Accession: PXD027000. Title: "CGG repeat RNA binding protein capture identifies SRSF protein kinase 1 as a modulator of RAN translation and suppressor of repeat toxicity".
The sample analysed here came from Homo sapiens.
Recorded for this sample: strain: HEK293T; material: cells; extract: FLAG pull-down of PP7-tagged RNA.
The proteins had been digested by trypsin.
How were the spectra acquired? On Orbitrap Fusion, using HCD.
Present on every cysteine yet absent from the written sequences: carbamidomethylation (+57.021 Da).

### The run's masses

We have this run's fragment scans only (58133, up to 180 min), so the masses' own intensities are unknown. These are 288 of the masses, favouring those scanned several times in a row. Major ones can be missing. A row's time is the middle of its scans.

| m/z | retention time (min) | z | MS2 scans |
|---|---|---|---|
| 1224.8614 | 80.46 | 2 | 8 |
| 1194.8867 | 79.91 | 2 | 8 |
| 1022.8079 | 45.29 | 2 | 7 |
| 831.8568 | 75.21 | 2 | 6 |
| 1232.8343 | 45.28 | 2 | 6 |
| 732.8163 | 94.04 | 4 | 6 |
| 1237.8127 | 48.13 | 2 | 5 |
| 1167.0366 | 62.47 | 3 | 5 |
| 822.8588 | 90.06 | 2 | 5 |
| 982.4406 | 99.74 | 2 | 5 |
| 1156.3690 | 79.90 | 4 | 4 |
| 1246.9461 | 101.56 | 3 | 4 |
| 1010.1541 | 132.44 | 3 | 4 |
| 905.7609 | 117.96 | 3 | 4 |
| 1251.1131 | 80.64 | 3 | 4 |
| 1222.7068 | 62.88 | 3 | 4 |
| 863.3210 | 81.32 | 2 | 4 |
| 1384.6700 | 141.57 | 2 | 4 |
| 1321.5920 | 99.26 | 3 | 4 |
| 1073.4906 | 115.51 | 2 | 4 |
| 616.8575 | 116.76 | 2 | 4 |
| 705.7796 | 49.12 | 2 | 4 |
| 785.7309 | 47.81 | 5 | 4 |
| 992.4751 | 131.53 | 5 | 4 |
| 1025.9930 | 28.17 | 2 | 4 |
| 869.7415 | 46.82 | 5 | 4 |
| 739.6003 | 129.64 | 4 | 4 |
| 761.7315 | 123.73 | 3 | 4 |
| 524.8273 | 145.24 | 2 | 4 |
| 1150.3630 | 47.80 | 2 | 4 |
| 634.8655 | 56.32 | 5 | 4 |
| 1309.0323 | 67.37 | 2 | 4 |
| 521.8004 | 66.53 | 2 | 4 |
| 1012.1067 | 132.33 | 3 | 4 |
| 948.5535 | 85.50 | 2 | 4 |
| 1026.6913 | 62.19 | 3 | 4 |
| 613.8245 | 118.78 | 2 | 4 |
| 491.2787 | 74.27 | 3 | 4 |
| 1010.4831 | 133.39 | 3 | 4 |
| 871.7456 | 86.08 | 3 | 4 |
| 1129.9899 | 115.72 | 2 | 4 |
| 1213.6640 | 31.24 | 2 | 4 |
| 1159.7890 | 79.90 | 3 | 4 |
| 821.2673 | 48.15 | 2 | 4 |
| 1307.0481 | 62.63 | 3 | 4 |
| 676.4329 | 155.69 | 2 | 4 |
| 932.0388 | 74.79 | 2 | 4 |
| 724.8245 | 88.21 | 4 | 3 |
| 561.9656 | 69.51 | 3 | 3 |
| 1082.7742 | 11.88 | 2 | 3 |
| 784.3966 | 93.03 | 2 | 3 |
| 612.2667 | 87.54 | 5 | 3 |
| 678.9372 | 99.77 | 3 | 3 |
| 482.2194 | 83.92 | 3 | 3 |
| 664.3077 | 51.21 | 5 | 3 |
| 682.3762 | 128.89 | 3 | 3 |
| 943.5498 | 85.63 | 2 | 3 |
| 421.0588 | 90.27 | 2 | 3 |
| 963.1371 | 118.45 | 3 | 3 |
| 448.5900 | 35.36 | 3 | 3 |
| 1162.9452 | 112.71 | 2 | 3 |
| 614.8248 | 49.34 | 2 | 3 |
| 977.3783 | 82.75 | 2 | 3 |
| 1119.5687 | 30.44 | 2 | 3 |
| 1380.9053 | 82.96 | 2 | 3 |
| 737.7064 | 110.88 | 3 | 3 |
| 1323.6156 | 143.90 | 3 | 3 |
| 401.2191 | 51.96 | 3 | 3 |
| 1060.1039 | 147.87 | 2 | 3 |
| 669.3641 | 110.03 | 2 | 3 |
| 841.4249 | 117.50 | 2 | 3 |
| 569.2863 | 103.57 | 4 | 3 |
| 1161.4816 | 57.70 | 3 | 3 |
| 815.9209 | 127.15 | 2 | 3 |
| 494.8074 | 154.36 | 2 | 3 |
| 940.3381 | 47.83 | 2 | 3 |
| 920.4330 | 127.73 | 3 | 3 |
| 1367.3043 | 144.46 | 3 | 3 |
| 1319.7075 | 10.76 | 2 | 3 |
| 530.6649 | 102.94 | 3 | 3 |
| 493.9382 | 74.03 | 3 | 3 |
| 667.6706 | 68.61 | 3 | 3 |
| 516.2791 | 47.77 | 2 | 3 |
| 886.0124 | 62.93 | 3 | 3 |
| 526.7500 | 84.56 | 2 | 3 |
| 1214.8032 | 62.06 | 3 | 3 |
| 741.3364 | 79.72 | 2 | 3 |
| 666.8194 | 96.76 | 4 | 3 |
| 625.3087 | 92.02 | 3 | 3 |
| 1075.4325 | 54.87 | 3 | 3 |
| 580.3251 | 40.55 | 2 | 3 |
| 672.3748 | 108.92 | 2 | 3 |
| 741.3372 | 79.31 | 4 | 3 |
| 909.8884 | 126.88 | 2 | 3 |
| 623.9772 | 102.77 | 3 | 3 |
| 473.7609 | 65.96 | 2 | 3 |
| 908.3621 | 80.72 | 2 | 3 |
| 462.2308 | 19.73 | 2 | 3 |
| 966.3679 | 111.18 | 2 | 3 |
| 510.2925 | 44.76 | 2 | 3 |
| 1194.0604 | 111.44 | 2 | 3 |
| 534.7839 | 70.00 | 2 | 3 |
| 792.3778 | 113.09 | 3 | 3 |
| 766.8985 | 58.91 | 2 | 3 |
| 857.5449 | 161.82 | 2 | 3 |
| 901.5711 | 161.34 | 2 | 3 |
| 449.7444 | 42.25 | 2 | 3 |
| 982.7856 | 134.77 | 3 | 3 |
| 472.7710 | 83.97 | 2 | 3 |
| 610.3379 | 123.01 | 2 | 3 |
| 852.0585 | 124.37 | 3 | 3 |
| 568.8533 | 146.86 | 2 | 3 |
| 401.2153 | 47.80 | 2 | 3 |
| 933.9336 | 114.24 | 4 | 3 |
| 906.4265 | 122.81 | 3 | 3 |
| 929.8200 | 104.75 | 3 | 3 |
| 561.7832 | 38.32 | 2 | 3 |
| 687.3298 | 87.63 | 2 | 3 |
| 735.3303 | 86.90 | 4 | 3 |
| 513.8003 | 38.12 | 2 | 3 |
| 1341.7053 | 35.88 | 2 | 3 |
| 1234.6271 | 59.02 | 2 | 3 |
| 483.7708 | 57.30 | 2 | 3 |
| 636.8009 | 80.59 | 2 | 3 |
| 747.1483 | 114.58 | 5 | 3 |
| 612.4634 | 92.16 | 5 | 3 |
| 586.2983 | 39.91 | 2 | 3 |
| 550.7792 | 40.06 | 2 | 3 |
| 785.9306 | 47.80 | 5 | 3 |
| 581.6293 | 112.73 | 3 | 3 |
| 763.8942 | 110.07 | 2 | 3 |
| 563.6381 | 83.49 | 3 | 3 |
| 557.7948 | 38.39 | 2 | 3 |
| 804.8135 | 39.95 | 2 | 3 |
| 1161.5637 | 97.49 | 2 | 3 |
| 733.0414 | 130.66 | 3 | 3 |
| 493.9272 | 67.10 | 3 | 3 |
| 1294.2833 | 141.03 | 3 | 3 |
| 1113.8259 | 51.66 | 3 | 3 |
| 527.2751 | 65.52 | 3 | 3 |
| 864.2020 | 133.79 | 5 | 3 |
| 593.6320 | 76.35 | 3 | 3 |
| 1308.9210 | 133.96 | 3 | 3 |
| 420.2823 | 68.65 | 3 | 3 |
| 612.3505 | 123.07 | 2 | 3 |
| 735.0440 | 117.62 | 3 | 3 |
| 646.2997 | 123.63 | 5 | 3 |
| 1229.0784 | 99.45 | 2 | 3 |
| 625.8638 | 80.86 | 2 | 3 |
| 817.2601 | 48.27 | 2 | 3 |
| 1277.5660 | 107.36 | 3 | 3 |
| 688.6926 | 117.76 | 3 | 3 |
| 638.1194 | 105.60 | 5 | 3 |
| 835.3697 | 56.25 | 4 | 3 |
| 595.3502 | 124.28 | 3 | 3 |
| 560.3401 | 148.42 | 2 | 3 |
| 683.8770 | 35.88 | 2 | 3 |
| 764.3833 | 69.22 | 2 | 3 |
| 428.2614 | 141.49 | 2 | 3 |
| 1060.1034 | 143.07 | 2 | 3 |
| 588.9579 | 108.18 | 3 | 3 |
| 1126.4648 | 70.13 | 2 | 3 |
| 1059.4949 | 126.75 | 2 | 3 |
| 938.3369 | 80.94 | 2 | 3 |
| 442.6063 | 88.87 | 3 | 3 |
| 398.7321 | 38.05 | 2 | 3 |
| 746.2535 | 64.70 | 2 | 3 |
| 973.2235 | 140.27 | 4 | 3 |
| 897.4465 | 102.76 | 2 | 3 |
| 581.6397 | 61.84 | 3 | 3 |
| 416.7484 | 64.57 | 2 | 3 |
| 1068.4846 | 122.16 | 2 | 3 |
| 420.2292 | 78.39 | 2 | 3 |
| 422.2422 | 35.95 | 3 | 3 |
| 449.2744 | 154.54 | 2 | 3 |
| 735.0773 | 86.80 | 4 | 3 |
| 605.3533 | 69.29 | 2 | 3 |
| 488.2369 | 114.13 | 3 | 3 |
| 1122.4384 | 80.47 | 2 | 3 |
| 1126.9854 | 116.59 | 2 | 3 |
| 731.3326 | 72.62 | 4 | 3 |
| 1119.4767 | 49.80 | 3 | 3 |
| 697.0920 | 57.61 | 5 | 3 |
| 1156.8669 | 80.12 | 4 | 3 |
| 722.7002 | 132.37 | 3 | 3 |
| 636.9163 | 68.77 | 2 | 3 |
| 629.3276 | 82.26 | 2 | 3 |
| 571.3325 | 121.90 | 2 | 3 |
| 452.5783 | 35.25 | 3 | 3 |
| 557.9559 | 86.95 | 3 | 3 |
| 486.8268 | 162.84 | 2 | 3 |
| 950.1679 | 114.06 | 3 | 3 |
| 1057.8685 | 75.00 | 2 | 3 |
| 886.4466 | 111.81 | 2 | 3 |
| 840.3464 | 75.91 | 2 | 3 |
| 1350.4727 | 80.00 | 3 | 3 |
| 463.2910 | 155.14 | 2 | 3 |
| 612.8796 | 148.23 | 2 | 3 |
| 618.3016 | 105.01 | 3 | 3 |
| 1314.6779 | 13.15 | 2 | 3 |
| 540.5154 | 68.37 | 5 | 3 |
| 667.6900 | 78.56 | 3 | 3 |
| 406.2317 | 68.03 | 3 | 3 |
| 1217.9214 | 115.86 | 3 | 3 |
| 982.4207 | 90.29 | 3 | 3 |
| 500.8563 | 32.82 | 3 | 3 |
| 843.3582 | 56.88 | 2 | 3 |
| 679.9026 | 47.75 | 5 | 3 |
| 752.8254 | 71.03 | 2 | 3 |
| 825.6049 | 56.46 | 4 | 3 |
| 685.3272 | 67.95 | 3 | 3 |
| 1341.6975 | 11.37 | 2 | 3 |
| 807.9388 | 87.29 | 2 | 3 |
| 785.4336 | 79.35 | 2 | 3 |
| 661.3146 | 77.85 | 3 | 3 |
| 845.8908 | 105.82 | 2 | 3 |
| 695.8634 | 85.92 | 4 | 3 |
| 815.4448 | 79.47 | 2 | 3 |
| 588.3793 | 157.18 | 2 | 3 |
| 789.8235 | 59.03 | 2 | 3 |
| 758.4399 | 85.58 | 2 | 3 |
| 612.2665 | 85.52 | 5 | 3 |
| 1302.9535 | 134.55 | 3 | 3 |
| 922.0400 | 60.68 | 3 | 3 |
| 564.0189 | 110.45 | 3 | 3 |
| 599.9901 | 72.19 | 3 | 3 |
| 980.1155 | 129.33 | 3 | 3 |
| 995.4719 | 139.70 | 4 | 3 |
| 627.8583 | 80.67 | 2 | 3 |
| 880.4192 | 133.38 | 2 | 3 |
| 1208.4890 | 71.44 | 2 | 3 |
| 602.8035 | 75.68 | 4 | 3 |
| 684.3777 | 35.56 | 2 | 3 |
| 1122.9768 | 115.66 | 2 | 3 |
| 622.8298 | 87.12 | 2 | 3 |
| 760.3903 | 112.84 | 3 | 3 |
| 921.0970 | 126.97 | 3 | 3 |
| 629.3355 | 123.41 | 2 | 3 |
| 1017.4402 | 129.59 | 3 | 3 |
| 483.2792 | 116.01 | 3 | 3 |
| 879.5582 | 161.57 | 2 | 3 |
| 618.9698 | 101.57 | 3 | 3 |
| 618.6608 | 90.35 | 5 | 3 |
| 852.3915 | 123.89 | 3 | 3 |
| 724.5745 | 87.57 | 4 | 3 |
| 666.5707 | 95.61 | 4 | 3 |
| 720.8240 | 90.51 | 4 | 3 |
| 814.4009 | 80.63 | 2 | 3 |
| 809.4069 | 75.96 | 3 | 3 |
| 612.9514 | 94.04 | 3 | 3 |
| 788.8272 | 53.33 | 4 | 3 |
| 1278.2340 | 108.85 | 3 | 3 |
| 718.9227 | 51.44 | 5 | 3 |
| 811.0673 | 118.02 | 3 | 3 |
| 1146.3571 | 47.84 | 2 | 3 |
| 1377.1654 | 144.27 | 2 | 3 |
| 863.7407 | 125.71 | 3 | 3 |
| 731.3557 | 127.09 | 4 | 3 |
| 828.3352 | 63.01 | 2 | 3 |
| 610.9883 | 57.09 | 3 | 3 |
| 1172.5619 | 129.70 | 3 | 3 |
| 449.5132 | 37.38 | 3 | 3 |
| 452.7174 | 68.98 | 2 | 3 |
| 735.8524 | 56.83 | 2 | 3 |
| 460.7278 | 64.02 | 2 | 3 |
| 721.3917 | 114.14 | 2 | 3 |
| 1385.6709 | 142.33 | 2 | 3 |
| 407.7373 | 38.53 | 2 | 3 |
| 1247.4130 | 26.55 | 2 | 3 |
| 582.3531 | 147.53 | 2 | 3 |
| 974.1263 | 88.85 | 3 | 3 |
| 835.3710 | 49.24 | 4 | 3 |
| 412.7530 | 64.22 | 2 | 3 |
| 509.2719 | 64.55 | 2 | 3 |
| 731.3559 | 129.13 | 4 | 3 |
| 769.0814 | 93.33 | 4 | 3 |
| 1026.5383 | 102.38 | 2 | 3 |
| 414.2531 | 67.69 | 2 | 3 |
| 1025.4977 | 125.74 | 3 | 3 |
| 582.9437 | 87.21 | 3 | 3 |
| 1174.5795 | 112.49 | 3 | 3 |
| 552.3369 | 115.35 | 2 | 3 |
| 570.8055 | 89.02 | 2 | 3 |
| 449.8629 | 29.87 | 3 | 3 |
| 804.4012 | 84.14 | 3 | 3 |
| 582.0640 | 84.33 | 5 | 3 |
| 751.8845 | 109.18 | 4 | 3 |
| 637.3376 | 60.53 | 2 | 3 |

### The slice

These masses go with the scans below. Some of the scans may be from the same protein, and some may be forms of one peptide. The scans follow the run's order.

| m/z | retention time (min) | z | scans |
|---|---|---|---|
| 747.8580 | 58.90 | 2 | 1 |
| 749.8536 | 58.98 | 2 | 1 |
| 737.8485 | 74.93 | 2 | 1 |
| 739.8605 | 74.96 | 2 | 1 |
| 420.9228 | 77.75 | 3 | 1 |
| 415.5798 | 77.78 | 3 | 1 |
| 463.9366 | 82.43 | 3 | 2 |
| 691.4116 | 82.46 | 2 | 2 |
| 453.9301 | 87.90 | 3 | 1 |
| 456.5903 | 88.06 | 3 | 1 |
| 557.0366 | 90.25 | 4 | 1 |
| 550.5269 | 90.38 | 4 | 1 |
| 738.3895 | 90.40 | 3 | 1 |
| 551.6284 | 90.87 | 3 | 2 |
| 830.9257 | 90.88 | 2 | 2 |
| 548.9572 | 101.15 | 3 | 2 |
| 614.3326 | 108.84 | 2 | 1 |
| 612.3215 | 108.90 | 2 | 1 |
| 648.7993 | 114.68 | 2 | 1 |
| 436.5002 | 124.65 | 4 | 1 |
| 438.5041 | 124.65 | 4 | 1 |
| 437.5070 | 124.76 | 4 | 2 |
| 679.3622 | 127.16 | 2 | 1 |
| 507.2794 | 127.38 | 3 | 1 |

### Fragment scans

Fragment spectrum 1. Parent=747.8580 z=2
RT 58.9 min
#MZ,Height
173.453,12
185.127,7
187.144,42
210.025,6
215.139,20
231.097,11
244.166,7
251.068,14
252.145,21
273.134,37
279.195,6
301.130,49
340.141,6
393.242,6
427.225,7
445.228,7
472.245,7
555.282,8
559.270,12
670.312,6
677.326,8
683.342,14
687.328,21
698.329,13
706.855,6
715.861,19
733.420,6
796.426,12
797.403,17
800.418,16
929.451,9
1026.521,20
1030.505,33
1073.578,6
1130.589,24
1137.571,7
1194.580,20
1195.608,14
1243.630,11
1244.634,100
Identified fragments: 273.134 -> a2, 279.195 -> y3, 301.130 -> b2, 340.141 -> b3-H2O, 393.242 -> y4, 670.312 -> y13-H2O^2, 715.861 -> prec-CH4SO^2, 797.403 -> y8, 1130.589 -> y12-CH4SO, 1137.571 -> y11, 1194.580 -> y12
Sequence: HYGPGWVSM[+15.9949]ANAGK[+4.0251] - more likely than not

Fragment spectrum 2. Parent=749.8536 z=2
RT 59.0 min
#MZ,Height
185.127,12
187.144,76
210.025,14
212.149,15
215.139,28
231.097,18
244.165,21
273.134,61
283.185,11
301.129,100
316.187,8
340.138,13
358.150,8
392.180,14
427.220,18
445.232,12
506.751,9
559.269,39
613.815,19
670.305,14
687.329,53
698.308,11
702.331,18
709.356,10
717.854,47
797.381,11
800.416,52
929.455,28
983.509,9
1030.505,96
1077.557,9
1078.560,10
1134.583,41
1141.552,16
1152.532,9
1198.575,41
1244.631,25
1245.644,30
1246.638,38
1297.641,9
Identified fragments: 212.149 -> y2, 273.134 -> a2, 283.185 -> y3, 301.129 -> b2, 340.138 -> b3-H2O, 358.150 -> b3, 670.305 -> a6, 698.308 -> b6, 702.331 -> y7, 717.854 -> prec-CH4SO^2, 1077.557 -> y11-CH4SO, 1078.560 -> y11-CH4SO M+1, 1134.583 -> y12-CH4SO, 1141.552 -> y11, 1198.575 -> y12, 1297.641 -> y13-CH4SO
Sequence: HYGPGWVSM[+15.9949]ANAGK[+8.0142] - highly likely

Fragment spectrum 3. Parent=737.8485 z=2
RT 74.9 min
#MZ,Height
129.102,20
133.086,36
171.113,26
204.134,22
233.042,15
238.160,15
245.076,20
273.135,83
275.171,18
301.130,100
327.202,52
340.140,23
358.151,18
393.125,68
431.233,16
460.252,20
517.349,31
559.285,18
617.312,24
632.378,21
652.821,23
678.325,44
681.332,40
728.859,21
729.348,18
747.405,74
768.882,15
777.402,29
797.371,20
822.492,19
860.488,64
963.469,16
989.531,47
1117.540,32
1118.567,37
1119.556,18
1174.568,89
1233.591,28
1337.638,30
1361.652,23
Compared with scan 2, the neutral mass is about 24.01 Da lighter. Shared peaks include scan 2's b2 and b3. Moved by the same mass: that scan's y7 to 678.325, y11 to 1117.540, y12 to 1174.568.
Identified fragments: 129.102 -> y1-H2O, 204.134 -> y2, 273.135 -> a2, 275.171 -> y3, 301.130 -> b2, 340.140 -> b3-H2O, 358.151 -> b3, 460.252 -> y5, 559.285 -> y11^2, 678.325 -> y7, 777.402 -> y8, 797.371 -> b7, 963.469 -> y9, 1117.540 -> y11, 1174.568 -> y12, 1337.638 -> y13
Sequence: HYGPGWVSMANAGK - almost certain

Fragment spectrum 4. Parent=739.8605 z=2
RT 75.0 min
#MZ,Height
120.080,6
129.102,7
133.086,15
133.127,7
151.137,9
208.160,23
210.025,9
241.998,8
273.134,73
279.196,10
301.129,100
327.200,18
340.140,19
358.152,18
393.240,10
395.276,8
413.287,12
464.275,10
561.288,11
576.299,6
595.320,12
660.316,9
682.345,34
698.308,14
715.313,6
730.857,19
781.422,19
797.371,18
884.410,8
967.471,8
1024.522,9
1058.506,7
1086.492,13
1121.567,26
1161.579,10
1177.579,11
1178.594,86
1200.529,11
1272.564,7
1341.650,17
Against scan 3, this peptide measures about 4.02 Da heavier. Shared peaks include scan 3's b2, b3 and b7. Shifted by that mass: that scan's y2 to 208.160, y3 to 279.196, y5 to 464.275, y7 to 682.345, y8 to 781.422.
Identified fragments: 133.127 -> y1-H2O, 151.137 -> y1, 208.160 -> y2, 273.134 -> a2, 279.196 -> y3, 301.129 -> b2, 340.140 -> b3-H2O, 358.152 -> b3, 393.240 -> y4, 464.275 -> y5, 561.288 -> y11^2, 595.320 -> y6, 682.345 -> y7, 698.308 -> b6, 730.857 -> prec-H2O^2, 781.422 -> y8, 797.371 -> b7, 884.410 -> b8, 1024.522 -> y10, 1086.492 -> b10, 1121.567 -> y11, 1161.579 -> y12-NH3, 1178.594 -> y12, 1200.529 -> b11, 1341.650 -> y13
Sequence: HYGPGWVSMANAGK[+4.0251] - almost certain

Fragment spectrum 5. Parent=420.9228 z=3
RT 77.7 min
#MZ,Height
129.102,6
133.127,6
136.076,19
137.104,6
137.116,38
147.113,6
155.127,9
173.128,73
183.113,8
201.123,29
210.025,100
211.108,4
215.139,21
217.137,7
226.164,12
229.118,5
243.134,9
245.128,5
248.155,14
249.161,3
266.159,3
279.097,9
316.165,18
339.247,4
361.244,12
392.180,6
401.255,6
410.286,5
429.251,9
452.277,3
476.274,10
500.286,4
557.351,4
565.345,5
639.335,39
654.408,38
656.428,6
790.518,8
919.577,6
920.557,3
Identified fragments: 137.116 -> y1-H2O, 155.127 -> y1, 215.139 -> a2, 226.164 -> y2, 243.134 -> b2, 339.247 -> y3, 410.286 -> y4, 557.351 -> y5, 654.408 -> y6, 790.518 -> y7
Sequence: IEVEK[+8.0142]PFAIAK[+8.0142] - almost certain

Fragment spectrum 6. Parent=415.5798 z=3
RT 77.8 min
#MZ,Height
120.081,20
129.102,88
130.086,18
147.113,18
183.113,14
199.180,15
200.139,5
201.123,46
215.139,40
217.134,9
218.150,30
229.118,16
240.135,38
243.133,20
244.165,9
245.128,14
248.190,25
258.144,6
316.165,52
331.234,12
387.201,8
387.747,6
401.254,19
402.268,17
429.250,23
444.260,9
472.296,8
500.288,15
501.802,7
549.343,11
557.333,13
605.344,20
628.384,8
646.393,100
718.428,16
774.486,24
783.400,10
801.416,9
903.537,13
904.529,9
Identified fragments: 120.081 -> imm. F, 129.102 -> y1-H2O, 130.086 -> y1-NH3, 147.113 -> y1, 200.139 -> y2-H2O, 201.123 -> y2-NH3, 215.139 -> a2, 217.134 -> internal-PF-CO, 218.150 -> y2, 229.118 -> internal-EV, 240.135 -> internal-EK-H2O, 243.133 -> b2, 245.128 -> internal-PF, 258.144 -> internal-EK, 316.165 -> internal-PFA, 331.234 -> y3, 387.747 -> y7^2, 402.268 -> y4, 429.250 -> internal-PFAI, 444.260 -> internal-KPFA, 500.288 -> internal-PFAIA, 501.802 -> y9^2, 549.343 -> y5, 646.393 -> y6, 774.486 -> y7, 903.537 -> y8
Sequence: IEVEKPFAIAK - almost certain

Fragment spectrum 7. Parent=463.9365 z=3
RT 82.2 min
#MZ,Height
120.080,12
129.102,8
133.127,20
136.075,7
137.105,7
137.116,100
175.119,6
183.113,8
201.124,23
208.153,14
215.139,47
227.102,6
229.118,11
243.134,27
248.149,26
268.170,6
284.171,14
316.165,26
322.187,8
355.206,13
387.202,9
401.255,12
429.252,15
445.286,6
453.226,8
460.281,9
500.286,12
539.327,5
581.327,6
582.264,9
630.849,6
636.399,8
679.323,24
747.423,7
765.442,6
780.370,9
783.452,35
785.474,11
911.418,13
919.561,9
Relative to scan 5, this peptide measures about 129.04 Da heavier. The peaks in common include scan 5's b2. Shifted by that mass: that scan's y1 to 284.171 (y2 here), y2 to 355.206 (y3 here), y4 to 539.327 (y5 here), y6 to 783.452 (y7 here), y7 to 919.561 (y8 here).
Identified fragments: 120.080 -> imm. F, 215.139 -> a2, 243.134 -> b2, 284.171 -> y2, 316.165 -> internal-PFA, 355.206 -> y3, 429.252 -> internal-PFAI, 453.226 -> b4-H2O, 460.281 -> y8^2, 500.286 -> internal-PFAIA, 539.327 -> y5, 636.399 -> internal-PFAIAK[+8.0142], 765.442 -> y7-H2O, 783.452 -> y7, 919.561 -> y8
Sequence: IEVEK[+8.0142]PFAIAK[+8.0142]E - almost certain

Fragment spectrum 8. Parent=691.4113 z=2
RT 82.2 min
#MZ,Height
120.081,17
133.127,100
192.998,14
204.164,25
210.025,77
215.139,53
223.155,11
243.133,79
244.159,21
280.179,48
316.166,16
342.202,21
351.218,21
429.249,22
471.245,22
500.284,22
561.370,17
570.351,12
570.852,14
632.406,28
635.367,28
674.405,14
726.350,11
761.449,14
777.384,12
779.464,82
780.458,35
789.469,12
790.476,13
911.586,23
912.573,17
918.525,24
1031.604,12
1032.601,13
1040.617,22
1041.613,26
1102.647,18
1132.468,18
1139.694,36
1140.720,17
Against scan 6, this peptide measures about 137.09 Da heavier. Shared peaks include that scan's b2. Shifted by that mass, divided by the ion's charge: that scan's y7 to 911.586 (y8 here), y8 to 1040.617 (y9 here), y9^2 to 570.351 (y10^2 here).
Identified fragments: 120.081 -> imm. F, 204.164 -> internal-AK[+4.0251], 215.139 -> a2, 243.133 -> b2, 280.179 -> y2, 316.166 -> internal-PFA, 342.202 -> b3, 351.218 -> y3, 429.249 -> internal-PFAI, 471.245 -> b4, 500.284 -> internal-PFAIA, 570.351 -> y10^2, 570.852 -> y10^2 M+1, 632.406 -> internal-PFAIAK[+4.0251], 761.449 -> y7-H2O, 779.464 -> y7, 911.586 -> y8, 918.525 -> b8, 1031.604 -> b9, 1032.601 -> b9 M+1, 1040.617 -> y9, 1041.613 -> y9 M+1, 1102.647 -> b10, 1139.694 -> y10
Sequence: IEVEK[+4.0251]PFAIAK[+4.0251]E - almost certain

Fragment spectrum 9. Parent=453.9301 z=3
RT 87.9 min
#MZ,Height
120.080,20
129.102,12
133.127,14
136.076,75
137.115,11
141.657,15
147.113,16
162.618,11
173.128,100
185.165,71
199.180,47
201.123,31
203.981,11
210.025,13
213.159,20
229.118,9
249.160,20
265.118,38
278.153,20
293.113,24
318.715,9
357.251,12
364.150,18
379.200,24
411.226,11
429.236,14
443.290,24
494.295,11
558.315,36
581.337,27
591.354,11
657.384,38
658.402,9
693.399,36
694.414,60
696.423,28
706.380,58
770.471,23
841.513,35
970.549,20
Identified fragments: 133.127 -> y1-H2O, 136.076 -> imm. Y, 199.180 -> a2, 364.150 -> internal-YEA, 443.290 -> y3, 558.315 -> y4, 657.384 -> y5, 770.471 -> y6, 841.513 -> y7, 970.549 -> y8
Sequence: LLYEALVDCK[+4.0251]K[+4.0251] - almost certain

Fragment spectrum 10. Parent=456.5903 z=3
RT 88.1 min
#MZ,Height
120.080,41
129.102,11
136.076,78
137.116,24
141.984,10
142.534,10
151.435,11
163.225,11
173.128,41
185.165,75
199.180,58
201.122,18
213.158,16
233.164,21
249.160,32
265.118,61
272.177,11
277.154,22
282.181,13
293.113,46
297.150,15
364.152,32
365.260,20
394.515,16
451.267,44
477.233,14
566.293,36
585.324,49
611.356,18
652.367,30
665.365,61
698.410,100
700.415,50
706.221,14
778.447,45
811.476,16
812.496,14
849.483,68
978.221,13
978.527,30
Against scan 9, the neutral mass is about 7.98 Da heavier. Moved by the same mass: that scan's y3 to 451.267, y4 to 566.293, y5 to 665.365, y6 to 778.447, y7 to 849.483.
Identified fragments: 136.076 -> imm. Y, 137.116 -> y1-H2O, 199.180 -> a2, 364.152 -> internal-YEA, 451.267 -> y3, 477.233 -> internal-LYEA, 566.293 -> y4, 665.365 -> y5, 778.447 -> y6, 849.483 -> y7, 978.527 -> y8
Sequence: LLYEALVDCK[+8.0142]K[+8.0142] - almost certain

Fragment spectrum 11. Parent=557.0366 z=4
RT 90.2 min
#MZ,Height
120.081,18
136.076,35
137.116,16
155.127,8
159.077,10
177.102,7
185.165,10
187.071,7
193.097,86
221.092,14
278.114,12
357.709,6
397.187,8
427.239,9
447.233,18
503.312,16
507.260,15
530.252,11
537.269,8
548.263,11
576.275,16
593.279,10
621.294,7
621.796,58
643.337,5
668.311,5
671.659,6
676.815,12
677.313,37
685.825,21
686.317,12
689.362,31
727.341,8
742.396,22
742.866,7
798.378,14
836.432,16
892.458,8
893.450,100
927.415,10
Identified fragments: 120.081 -> imm. F, 137.116 -> y1-H2O, 155.127 -> y1, 177.102 -> y4-NH3^2, 185.165 -> a2, 427.239 -> y5, 507.260 -> y10^2, 530.252 -> internal-K[+8.0142]DFM, 593.279 -> y12^2, 621.796 -> y13^2, 671.659 -> y19^3, 676.815 -> y14-H2O^2, 677.313 -> y14-NH3^2, 685.825 -> y14^2, 742.396 -> b6
Sequence: VIK[+8.0142]DFMIQGGDFTR[+10.0083]GDGTGGK[+8.0142] - highly likely

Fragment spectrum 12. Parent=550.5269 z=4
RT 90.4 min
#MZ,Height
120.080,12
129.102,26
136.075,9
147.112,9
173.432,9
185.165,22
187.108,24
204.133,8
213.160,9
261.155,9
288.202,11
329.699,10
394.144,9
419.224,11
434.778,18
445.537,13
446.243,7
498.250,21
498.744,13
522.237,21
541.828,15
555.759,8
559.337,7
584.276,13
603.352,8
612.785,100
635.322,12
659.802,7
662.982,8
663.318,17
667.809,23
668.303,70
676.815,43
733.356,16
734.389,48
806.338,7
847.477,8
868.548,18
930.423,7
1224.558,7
Identified fragments: 120.080 -> imm. F, 129.102 -> y1-H2O, 147.112 -> y1, 185.165 -> a2, 187.108 -> y2-NH3, 204.133 -> y2, 213.160 -> b2, 261.155 -> y3, 394.144 -> internal-DFM, 419.224 -> y5, 498.250 -> y10^2, 522.237 -> internal-KDFM, 555.759 -> y11^2, 584.276 -> y12^2, 603.352 -> b5, 612.785 -> y13^2, 662.982 -> y19^3, 663.318 -> y19^3 M+1, 667.809 -> y14-H2O^2, 668.303 -> y14-NH3^2, 676.815 -> y14^2, 733.356 -> y15^2, 734.389 -> b6, 847.477 -> b7, 1224.558 -> y13
Sequence: VIKDFMIQGGDFTRGDGTGGK - almost certain

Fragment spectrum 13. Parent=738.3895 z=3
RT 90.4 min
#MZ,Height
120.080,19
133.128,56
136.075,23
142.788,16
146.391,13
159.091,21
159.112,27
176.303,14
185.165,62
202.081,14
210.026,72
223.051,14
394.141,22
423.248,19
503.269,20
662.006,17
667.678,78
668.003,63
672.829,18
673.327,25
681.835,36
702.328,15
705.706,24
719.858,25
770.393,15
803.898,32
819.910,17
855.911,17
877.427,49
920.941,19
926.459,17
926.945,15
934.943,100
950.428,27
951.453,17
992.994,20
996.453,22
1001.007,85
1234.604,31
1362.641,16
Identified fragments: 120.080 -> imm. F, 133.128 -> y1-H2O, 185.165 -> a2, 394.141 -> internal-DFM, 423.248 -> y5, 503.269 -> y10^2, 672.829 -> y14-H2O^2, 673.327 -> y14-NH3^2, 681.835 -> y14^2, 719.858 -> b13-H2O^2, 803.898 -> y16^2, 877.427 -> y17^2, 934.943 -> y18^2, 1001.007 -> y19^2, 1234.604 -> y13, 1362.641 -> y14
Sequence: VIK[+4.0251]DFMIQGGDFTR[+6.0201]GDGTGGK[+4.0251] - highly likely

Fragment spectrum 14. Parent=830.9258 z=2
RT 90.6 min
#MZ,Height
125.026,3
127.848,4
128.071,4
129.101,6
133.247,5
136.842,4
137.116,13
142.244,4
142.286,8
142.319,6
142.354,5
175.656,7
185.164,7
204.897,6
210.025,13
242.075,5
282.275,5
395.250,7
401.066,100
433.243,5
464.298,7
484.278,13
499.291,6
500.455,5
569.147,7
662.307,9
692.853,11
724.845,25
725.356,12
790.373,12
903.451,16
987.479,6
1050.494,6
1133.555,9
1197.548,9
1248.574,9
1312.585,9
Identified fragments: 185.164 -> a2, 433.243 -> y3, 464.298 -> b4, 662.307 -> y6, 692.853 -> y12-CH4SO^2, 724.845 -> y12^2, 790.373 -> y7, 903.451 -> y8, 1050.494 -> y9, 1133.555 -> y10-CH4SO, 1197.548 -> y10, 1312.585 -> y11
Sequence: VIK[+8.0142]DFM[+15.9949]IQGGDFTR[+10.0083] - almost certain

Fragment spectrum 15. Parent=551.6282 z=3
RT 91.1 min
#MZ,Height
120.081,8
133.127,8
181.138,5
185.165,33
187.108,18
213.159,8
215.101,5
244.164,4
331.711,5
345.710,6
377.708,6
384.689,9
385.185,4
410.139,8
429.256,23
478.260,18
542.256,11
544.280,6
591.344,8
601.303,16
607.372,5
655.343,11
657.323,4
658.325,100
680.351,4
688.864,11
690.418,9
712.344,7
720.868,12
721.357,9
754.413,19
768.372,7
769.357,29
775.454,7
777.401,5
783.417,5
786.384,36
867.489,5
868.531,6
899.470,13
Identified fragments: 120.081 -> imm. F, 181.138 -> y1, 185.165 -> a2, 213.159 -> b2, 377.708 -> b6^2, 384.689 -> y7-H2O^2, 385.185 -> y7-NH3^2, 410.139 -> internal-DFM[+15.9949], 429.256 -> y3, 542.256 -> internal-K[+4.0251]DFM[+15.9949], 544.280 -> y4, 601.303 -> y5, 607.372 -> b5, 658.325 -> y6, 688.864 -> y12-CH4SO^2, 712.344 -> y12-NH3^2, 720.868 -> y12^2, 754.413 -> b6, 768.372 -> y7-H2O, 769.357 -> y7-NH3, 777.401 -> y13^2, 786.384 -> y7, 867.489 -> b7, 899.470 -> y8
Sequence: VIK[+4.0251]DFM[+15.9949]IQGGDFTR[+6.0201] - almost certain

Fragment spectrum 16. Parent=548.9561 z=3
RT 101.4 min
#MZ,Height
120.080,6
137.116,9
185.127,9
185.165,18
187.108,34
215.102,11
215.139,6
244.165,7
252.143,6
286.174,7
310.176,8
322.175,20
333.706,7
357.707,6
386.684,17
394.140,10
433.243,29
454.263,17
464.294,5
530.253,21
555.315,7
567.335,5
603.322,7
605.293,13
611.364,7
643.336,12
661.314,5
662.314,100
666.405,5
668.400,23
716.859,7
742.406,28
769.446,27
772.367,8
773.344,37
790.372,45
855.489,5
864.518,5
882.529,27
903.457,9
Compared with scan 14, the neutral mass is about 15.99 Da lighter. Shared peaks include scan 14's b4, y3, y6, y7 and y8. Shifted by that mass, divided by the ion's charge: scan 14's y12^2 to 716.859.
Identified fragments: 120.080 -> imm. F, 185.127 -> y1, 185.165 -> a2, 252.143 -> internal-K[+8.0142]D, 286.174 -> y2, 386.684 -> y7-H2O^2, 433.243 -> y3, 464.294 -> b4, 530.253 -> internal-K[+8.0142]DFM, 605.293 -> y5, 611.364 -> b5, 662.314 -> y6, 716.859 -> y12^2, 742.406 -> b6, 772.367 -> y7-H2O, 773.344 -> y7-NH3, 790.372 -> y7, 855.489 -> b7, 903.457 -> y8
Sequence: VIK[+8.0142]DFMIQGGDFTR[+10.0083] - almost certain

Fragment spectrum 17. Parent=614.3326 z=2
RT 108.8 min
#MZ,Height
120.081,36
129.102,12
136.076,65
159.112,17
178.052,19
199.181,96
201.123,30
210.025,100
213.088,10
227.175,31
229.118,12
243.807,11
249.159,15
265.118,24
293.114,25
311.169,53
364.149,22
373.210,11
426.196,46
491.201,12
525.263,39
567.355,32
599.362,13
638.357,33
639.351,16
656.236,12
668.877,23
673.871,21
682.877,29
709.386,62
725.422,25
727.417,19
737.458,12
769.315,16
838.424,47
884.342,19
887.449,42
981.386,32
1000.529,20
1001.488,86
Compared with scan 9, the neutral mass is about 132.12 Da lighter. Shifted by that mass: scan 9's y3 to 311.169 (y2 here), y4 to 426.196 (y3 here), y5 to 525.263 (y4 here), y7 to 709.386 (y6 here), y8 to 838.424 (y7 here).
Identified fragments: 136.076 -> imm. Y, 199.181 -> a2, 227.175 -> b2, 265.118 -> internal-YE-CO, 293.114 -> internal-YE, 311.169 -> y2, 364.149 -> internal-YEA, 426.196 -> y3, 525.263 -> y4, 709.386 -> y6, 838.424 -> y7, 1001.488 -> y8
Sequence: LLYEALVDCK[+4.0251] - almost certain

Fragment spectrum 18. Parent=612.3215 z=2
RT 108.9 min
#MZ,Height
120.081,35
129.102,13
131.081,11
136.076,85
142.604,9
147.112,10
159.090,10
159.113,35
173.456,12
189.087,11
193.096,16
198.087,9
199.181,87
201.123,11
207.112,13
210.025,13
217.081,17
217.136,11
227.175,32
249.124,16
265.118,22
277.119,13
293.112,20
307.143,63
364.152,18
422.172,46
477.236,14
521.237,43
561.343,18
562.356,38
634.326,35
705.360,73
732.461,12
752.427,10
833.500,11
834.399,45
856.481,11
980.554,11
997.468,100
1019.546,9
Compared with scan 17, the neutral mass is about 4.02 Da lighter. Recurring here: that scan's b2. Moved by the same mass: that scan's y2 to 307.143, y3 to 422.172, y4 to 521.237, y6 to 705.360, y7 to 834.399.
Identified fragments: 129.102 -> y1-H2O, 136.076 -> imm. Y, 147.112 -> y1, 199.181 -> a2, 227.175 -> b2, 265.118 -> internal-YE-CO, 293.112 -> internal-YE, 307.143 -> y2, 364.152 -> internal-YEA, 422.172 -> y3, 477.236 -> internal-LYEA, 521.237 -> y4, 634.326 -> y5, 705.360 -> y6, 834.399 -> y7, 997.468 -> y8
Sequence: LLYEALVDCK - almost certain

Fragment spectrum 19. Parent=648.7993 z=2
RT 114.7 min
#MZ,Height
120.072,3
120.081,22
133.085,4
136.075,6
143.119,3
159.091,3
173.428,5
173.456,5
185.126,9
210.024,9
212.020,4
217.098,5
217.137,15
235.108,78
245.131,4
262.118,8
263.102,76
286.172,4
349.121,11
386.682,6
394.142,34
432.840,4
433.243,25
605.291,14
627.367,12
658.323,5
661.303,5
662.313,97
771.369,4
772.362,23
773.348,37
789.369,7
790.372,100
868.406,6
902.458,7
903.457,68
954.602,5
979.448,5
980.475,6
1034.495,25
Relative to scan 16, the neutral mass is about 348.26 Da lighter. Shared peaks include scan 16's y1, y2, y3, y5, y6, y7 and y8. Moved by the same mass: scan 16's b5 to 263.102 (b2 here), b6 to 394.142 (b3 here).
Identified fragments: 120.081 -> imm. F, 185.126 -> y1, 217.137 -> internal-MI-CO, 235.108 -> a2, 245.131 -> internal-MI, 263.102 -> b2, 286.172 -> y2, 386.682 -> y7-H2O^2, 394.142 -> b3, 433.243 -> y3, 605.291 -> y5, 662.313 -> y6, 772.362 -> y7-H2O, 773.348 -> y7-NH3, 790.372 -> y7, 903.457 -> y8, 1034.495 -> y9
Sequence: DFMIQGGDFTR[+10.0083] - almost certain

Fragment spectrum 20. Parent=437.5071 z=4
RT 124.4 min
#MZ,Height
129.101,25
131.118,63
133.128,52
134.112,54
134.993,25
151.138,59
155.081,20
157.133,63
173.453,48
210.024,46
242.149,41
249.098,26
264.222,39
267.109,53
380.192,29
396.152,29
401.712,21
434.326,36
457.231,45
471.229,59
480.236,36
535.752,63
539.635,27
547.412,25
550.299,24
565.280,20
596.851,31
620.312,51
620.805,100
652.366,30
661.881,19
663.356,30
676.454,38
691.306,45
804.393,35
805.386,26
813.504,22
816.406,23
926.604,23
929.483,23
Identified fragments: 133.128 -> y1-H2O, 134.112 -> y1-NH3, 151.138 -> y1, 242.149 -> b2, 264.222 -> y2, 380.192 -> internal-IEH, 396.152 -> internal-EHE, 434.326 -> y4, 547.412 -> y5, 596.851 -> y10^2, 652.366 -> y11-H2O^2, 676.454 -> y6, 804.393 -> b7-NH3, 813.504 -> y7, 926.604 -> y8
Sequence: LQAIEHELHELGLLK[+4.0251] - almost certain

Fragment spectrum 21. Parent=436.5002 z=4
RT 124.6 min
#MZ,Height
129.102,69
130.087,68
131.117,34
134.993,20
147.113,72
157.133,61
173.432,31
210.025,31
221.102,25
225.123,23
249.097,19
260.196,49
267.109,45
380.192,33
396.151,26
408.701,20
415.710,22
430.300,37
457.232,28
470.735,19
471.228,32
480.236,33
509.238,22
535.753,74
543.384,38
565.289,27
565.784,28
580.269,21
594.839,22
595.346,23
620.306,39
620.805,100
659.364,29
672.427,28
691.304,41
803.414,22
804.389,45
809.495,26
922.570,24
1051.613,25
Compared with scan 20, the neutral mass is about 4.03 Da lighter. Shifted by that mass: scan 20's y1 to 147.113, y2 to 260.196, y4 to 430.300, y5 to 543.384, y6 to 672.427.
Identified fragments: 129.102 -> y1-H2O, 130.087 -> y1-NH3, 147.113 -> y1, 225.123 -> b2-NH3, 260.196 -> y2, 380.192 -> internal-IEH, 396.151 -> internal-EHE, 430.300 -> y4, 509.238 -> internal-IEHE, 543.384 -> y5, 594.839 -> y10^2, 595.346 -> y10^2 M+1, 659.364 -> y11^2, 672.427 -> y6, 804.389 -> b7-NH3, 922.570 -> y8, 1051.613 -> y9
Sequence: LQAIEHELHELGLLK - almost certain

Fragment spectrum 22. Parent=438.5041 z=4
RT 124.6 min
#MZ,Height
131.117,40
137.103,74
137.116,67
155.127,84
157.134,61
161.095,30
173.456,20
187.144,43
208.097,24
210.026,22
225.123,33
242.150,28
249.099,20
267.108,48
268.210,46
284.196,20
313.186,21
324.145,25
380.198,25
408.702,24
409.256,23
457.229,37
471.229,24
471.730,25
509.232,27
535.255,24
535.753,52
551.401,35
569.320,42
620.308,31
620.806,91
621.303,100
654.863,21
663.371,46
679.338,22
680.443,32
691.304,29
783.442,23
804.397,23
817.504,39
Relative to scan 21, this peptide measures about 8.02 Da heavier. Moved by the same mass, divided by the ion's charge: that scan's y1 to 155.127, y2 to 268.210, y5 to 551.401, y6 to 680.443, y11^2 to 663.371.
Identified fragments: 137.116 -> y1-H2O, 155.127 -> y1, 225.123 -> b2-NH3, 242.150 -> b2, 268.210 -> y2, 284.196 -> internal-LGL, 313.186 -> b3, 409.256 -> y7^2, 509.232 -> internal-IEHE, 551.401 -> y5, 654.863 -> y11-NH3^2, 663.371 -> y11^2, 680.443 -> y6, 804.397 -> b7-NH3, 817.504 -> y7
Sequence: LQAIEHELHELGLLK[+8.0142] - almost certain

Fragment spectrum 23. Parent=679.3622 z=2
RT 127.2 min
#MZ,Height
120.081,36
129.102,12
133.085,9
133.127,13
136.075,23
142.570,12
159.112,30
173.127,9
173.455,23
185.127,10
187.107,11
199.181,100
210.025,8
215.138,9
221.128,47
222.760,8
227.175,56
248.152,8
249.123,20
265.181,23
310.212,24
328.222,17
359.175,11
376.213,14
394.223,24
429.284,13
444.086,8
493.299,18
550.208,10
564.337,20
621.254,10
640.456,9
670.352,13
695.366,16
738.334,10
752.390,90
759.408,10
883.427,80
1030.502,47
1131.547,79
Identified fragments: 120.081 -> imm. F, 133.127 -> y1-H2O, 199.181 -> a2, 215.138 -> internal-LT, 221.128 -> internal-TF-CO, 227.175 -> b2, 248.152 -> y2-NH3, 249.123 -> internal-TF, 265.181 -> y2, 310.212 -> b3-H2O, 328.222 -> b3, 359.175 -> internal-GMAV, 376.213 -> y3-H2O, 394.223 -> y3, 670.352 -> prec-H2O^2, 695.366 -> y6, 752.390 -> y7, 883.427 -> y8, 1030.502 -> y9, 1131.547 -> y10
Sequence: LLTFMGMAVENK[+4.0251] - almost certain

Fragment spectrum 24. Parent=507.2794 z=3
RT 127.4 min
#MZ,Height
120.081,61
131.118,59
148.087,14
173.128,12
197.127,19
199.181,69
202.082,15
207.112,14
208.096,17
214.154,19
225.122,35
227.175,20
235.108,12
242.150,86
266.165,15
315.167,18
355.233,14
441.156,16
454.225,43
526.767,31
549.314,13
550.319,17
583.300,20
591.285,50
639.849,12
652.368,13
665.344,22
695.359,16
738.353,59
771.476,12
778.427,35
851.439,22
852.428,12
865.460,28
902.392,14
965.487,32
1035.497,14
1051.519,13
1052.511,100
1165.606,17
Identified fragments: 120.081 -> imm. F, 199.181 -> internal-LL-CO, 202.082 -> internal-SN, 214.154 -> a2, 225.122 -> b2-NH3, 227.175 -> internal-LL, 242.150 -> b2, 266.165 -> y2, 315.167 -> internal-LSN, 355.233 -> b3, 441.156 -> internal-HGMD, 454.225 -> y4, 526.767 -> y9^2, 583.300 -> y10^2, 591.285 -> y5, 639.849 -> y11^2, 652.368 -> b6-NH3, 695.359 -> y12-NH3^2, 738.353 -> y6, 851.439 -> y7, 965.487 -> y8, 1035.497 -> y9-NH3, 1052.511 -> y9, 1165.606 -> y10
Sequence: LQLLSNLFHGMDK[+4.0251] - almost certain

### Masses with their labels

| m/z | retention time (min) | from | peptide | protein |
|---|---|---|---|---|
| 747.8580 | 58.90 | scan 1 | HYGPGWVSM[+15.9949]ANAGK[+4.0251] (uncertain) | PPIB, if the peptide is right |
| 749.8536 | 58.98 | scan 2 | HYGPGWVSM[+15.9949]ANAGK[+8.0142] | PPIB |
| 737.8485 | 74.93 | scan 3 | HYGPGWVSMANAGK | PPIB |
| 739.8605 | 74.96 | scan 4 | HYGPGWVSMANAGK[+4.0251] | PPIB |
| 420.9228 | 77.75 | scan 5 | IEVEK[+8.0142]PFAIAK[+8.0142] | PPIB |
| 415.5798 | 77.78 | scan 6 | IEVEKPFAIAK | PPIB |
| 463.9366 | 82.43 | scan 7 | IEVEK[+8.0142]PFAIAK[+8.0142]E | PPIB |
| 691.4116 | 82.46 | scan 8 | IEVEK[+4.0251]PFAIAK[+4.0251]E | PPIB |
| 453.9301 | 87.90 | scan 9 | LLYEALVDCK[+4.0251]K[+4.0251] | EIF3M |
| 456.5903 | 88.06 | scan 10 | LLYEALVDCK[+8.0142]K[+8.0142] | EIF3M |
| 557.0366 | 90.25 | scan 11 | VIK[+8.0142]DFMIQGGDFTR[+10.0083]GDGTGGK[+8.0142] | PPIB |
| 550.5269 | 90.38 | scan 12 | VIKDFMIQGGDFTRGDGTGGK | PPIB |
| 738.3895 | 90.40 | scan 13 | VIK[+4.0251]DFMIQGGDFTR[+6.0201]GDGTGGK[+4.0251] | PPIB |
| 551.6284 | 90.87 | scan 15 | VIK[+4.0251]DFM[+15.9949]IQGGDFTR[+6.0201] | PPIB |
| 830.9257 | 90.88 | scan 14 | VIK[+8.0142]DFM[+15.9949]IQGGDFTR[+10.0083] | PPIB |
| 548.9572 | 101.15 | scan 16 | VIK[+8.0142]DFMIQGGDFTR[+10.0083] | PPIB |
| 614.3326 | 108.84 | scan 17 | LLYEALVDCK[+4.0251] | EIF3M |
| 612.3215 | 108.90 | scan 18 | LLYEALVDCK | EIF3M |
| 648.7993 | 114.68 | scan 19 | DFMIQGGDFTR[+10.0083] | PPIB |
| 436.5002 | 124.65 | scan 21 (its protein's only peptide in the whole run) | LQAIEHELHELGLLK | QPCT (rests on one peptide) |
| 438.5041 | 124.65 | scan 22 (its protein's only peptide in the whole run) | LQAIEHELHELGLLK[+8.0142] | QPCT (rests on one peptide) |
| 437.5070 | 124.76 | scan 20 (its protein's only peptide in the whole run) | LQAIEHELHELGLLK[+4.0251] | QPCT (rests on one peptide) |
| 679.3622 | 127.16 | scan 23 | LLTFMGMAVENK[+4.0251] | EIF3M |
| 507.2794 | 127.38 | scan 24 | LQLLSNLFHGMDK[+4.0251] | EIF3M |

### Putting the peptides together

- Scans 2, 3, 4, 5, 6, 7, 8, 11, 12, 13, 14, 15, 16 and 19: 6 peptides of Peptidyl-prolyl cis-trans isomerase B (PPIB, P23284). These scans cover residues 96-116, 132-145 and 205-216 of its 216 residues. Scan 1 may belong here too.
- Scans 9, 10, 17, 18, 23 and 24: 4 peptides of Eukaryotic translation initiation factor 3 subunit M (EIF3M, Q7L2H7). These scans cover residues 103-115, 167-177 and 279-290 of its 374 residues.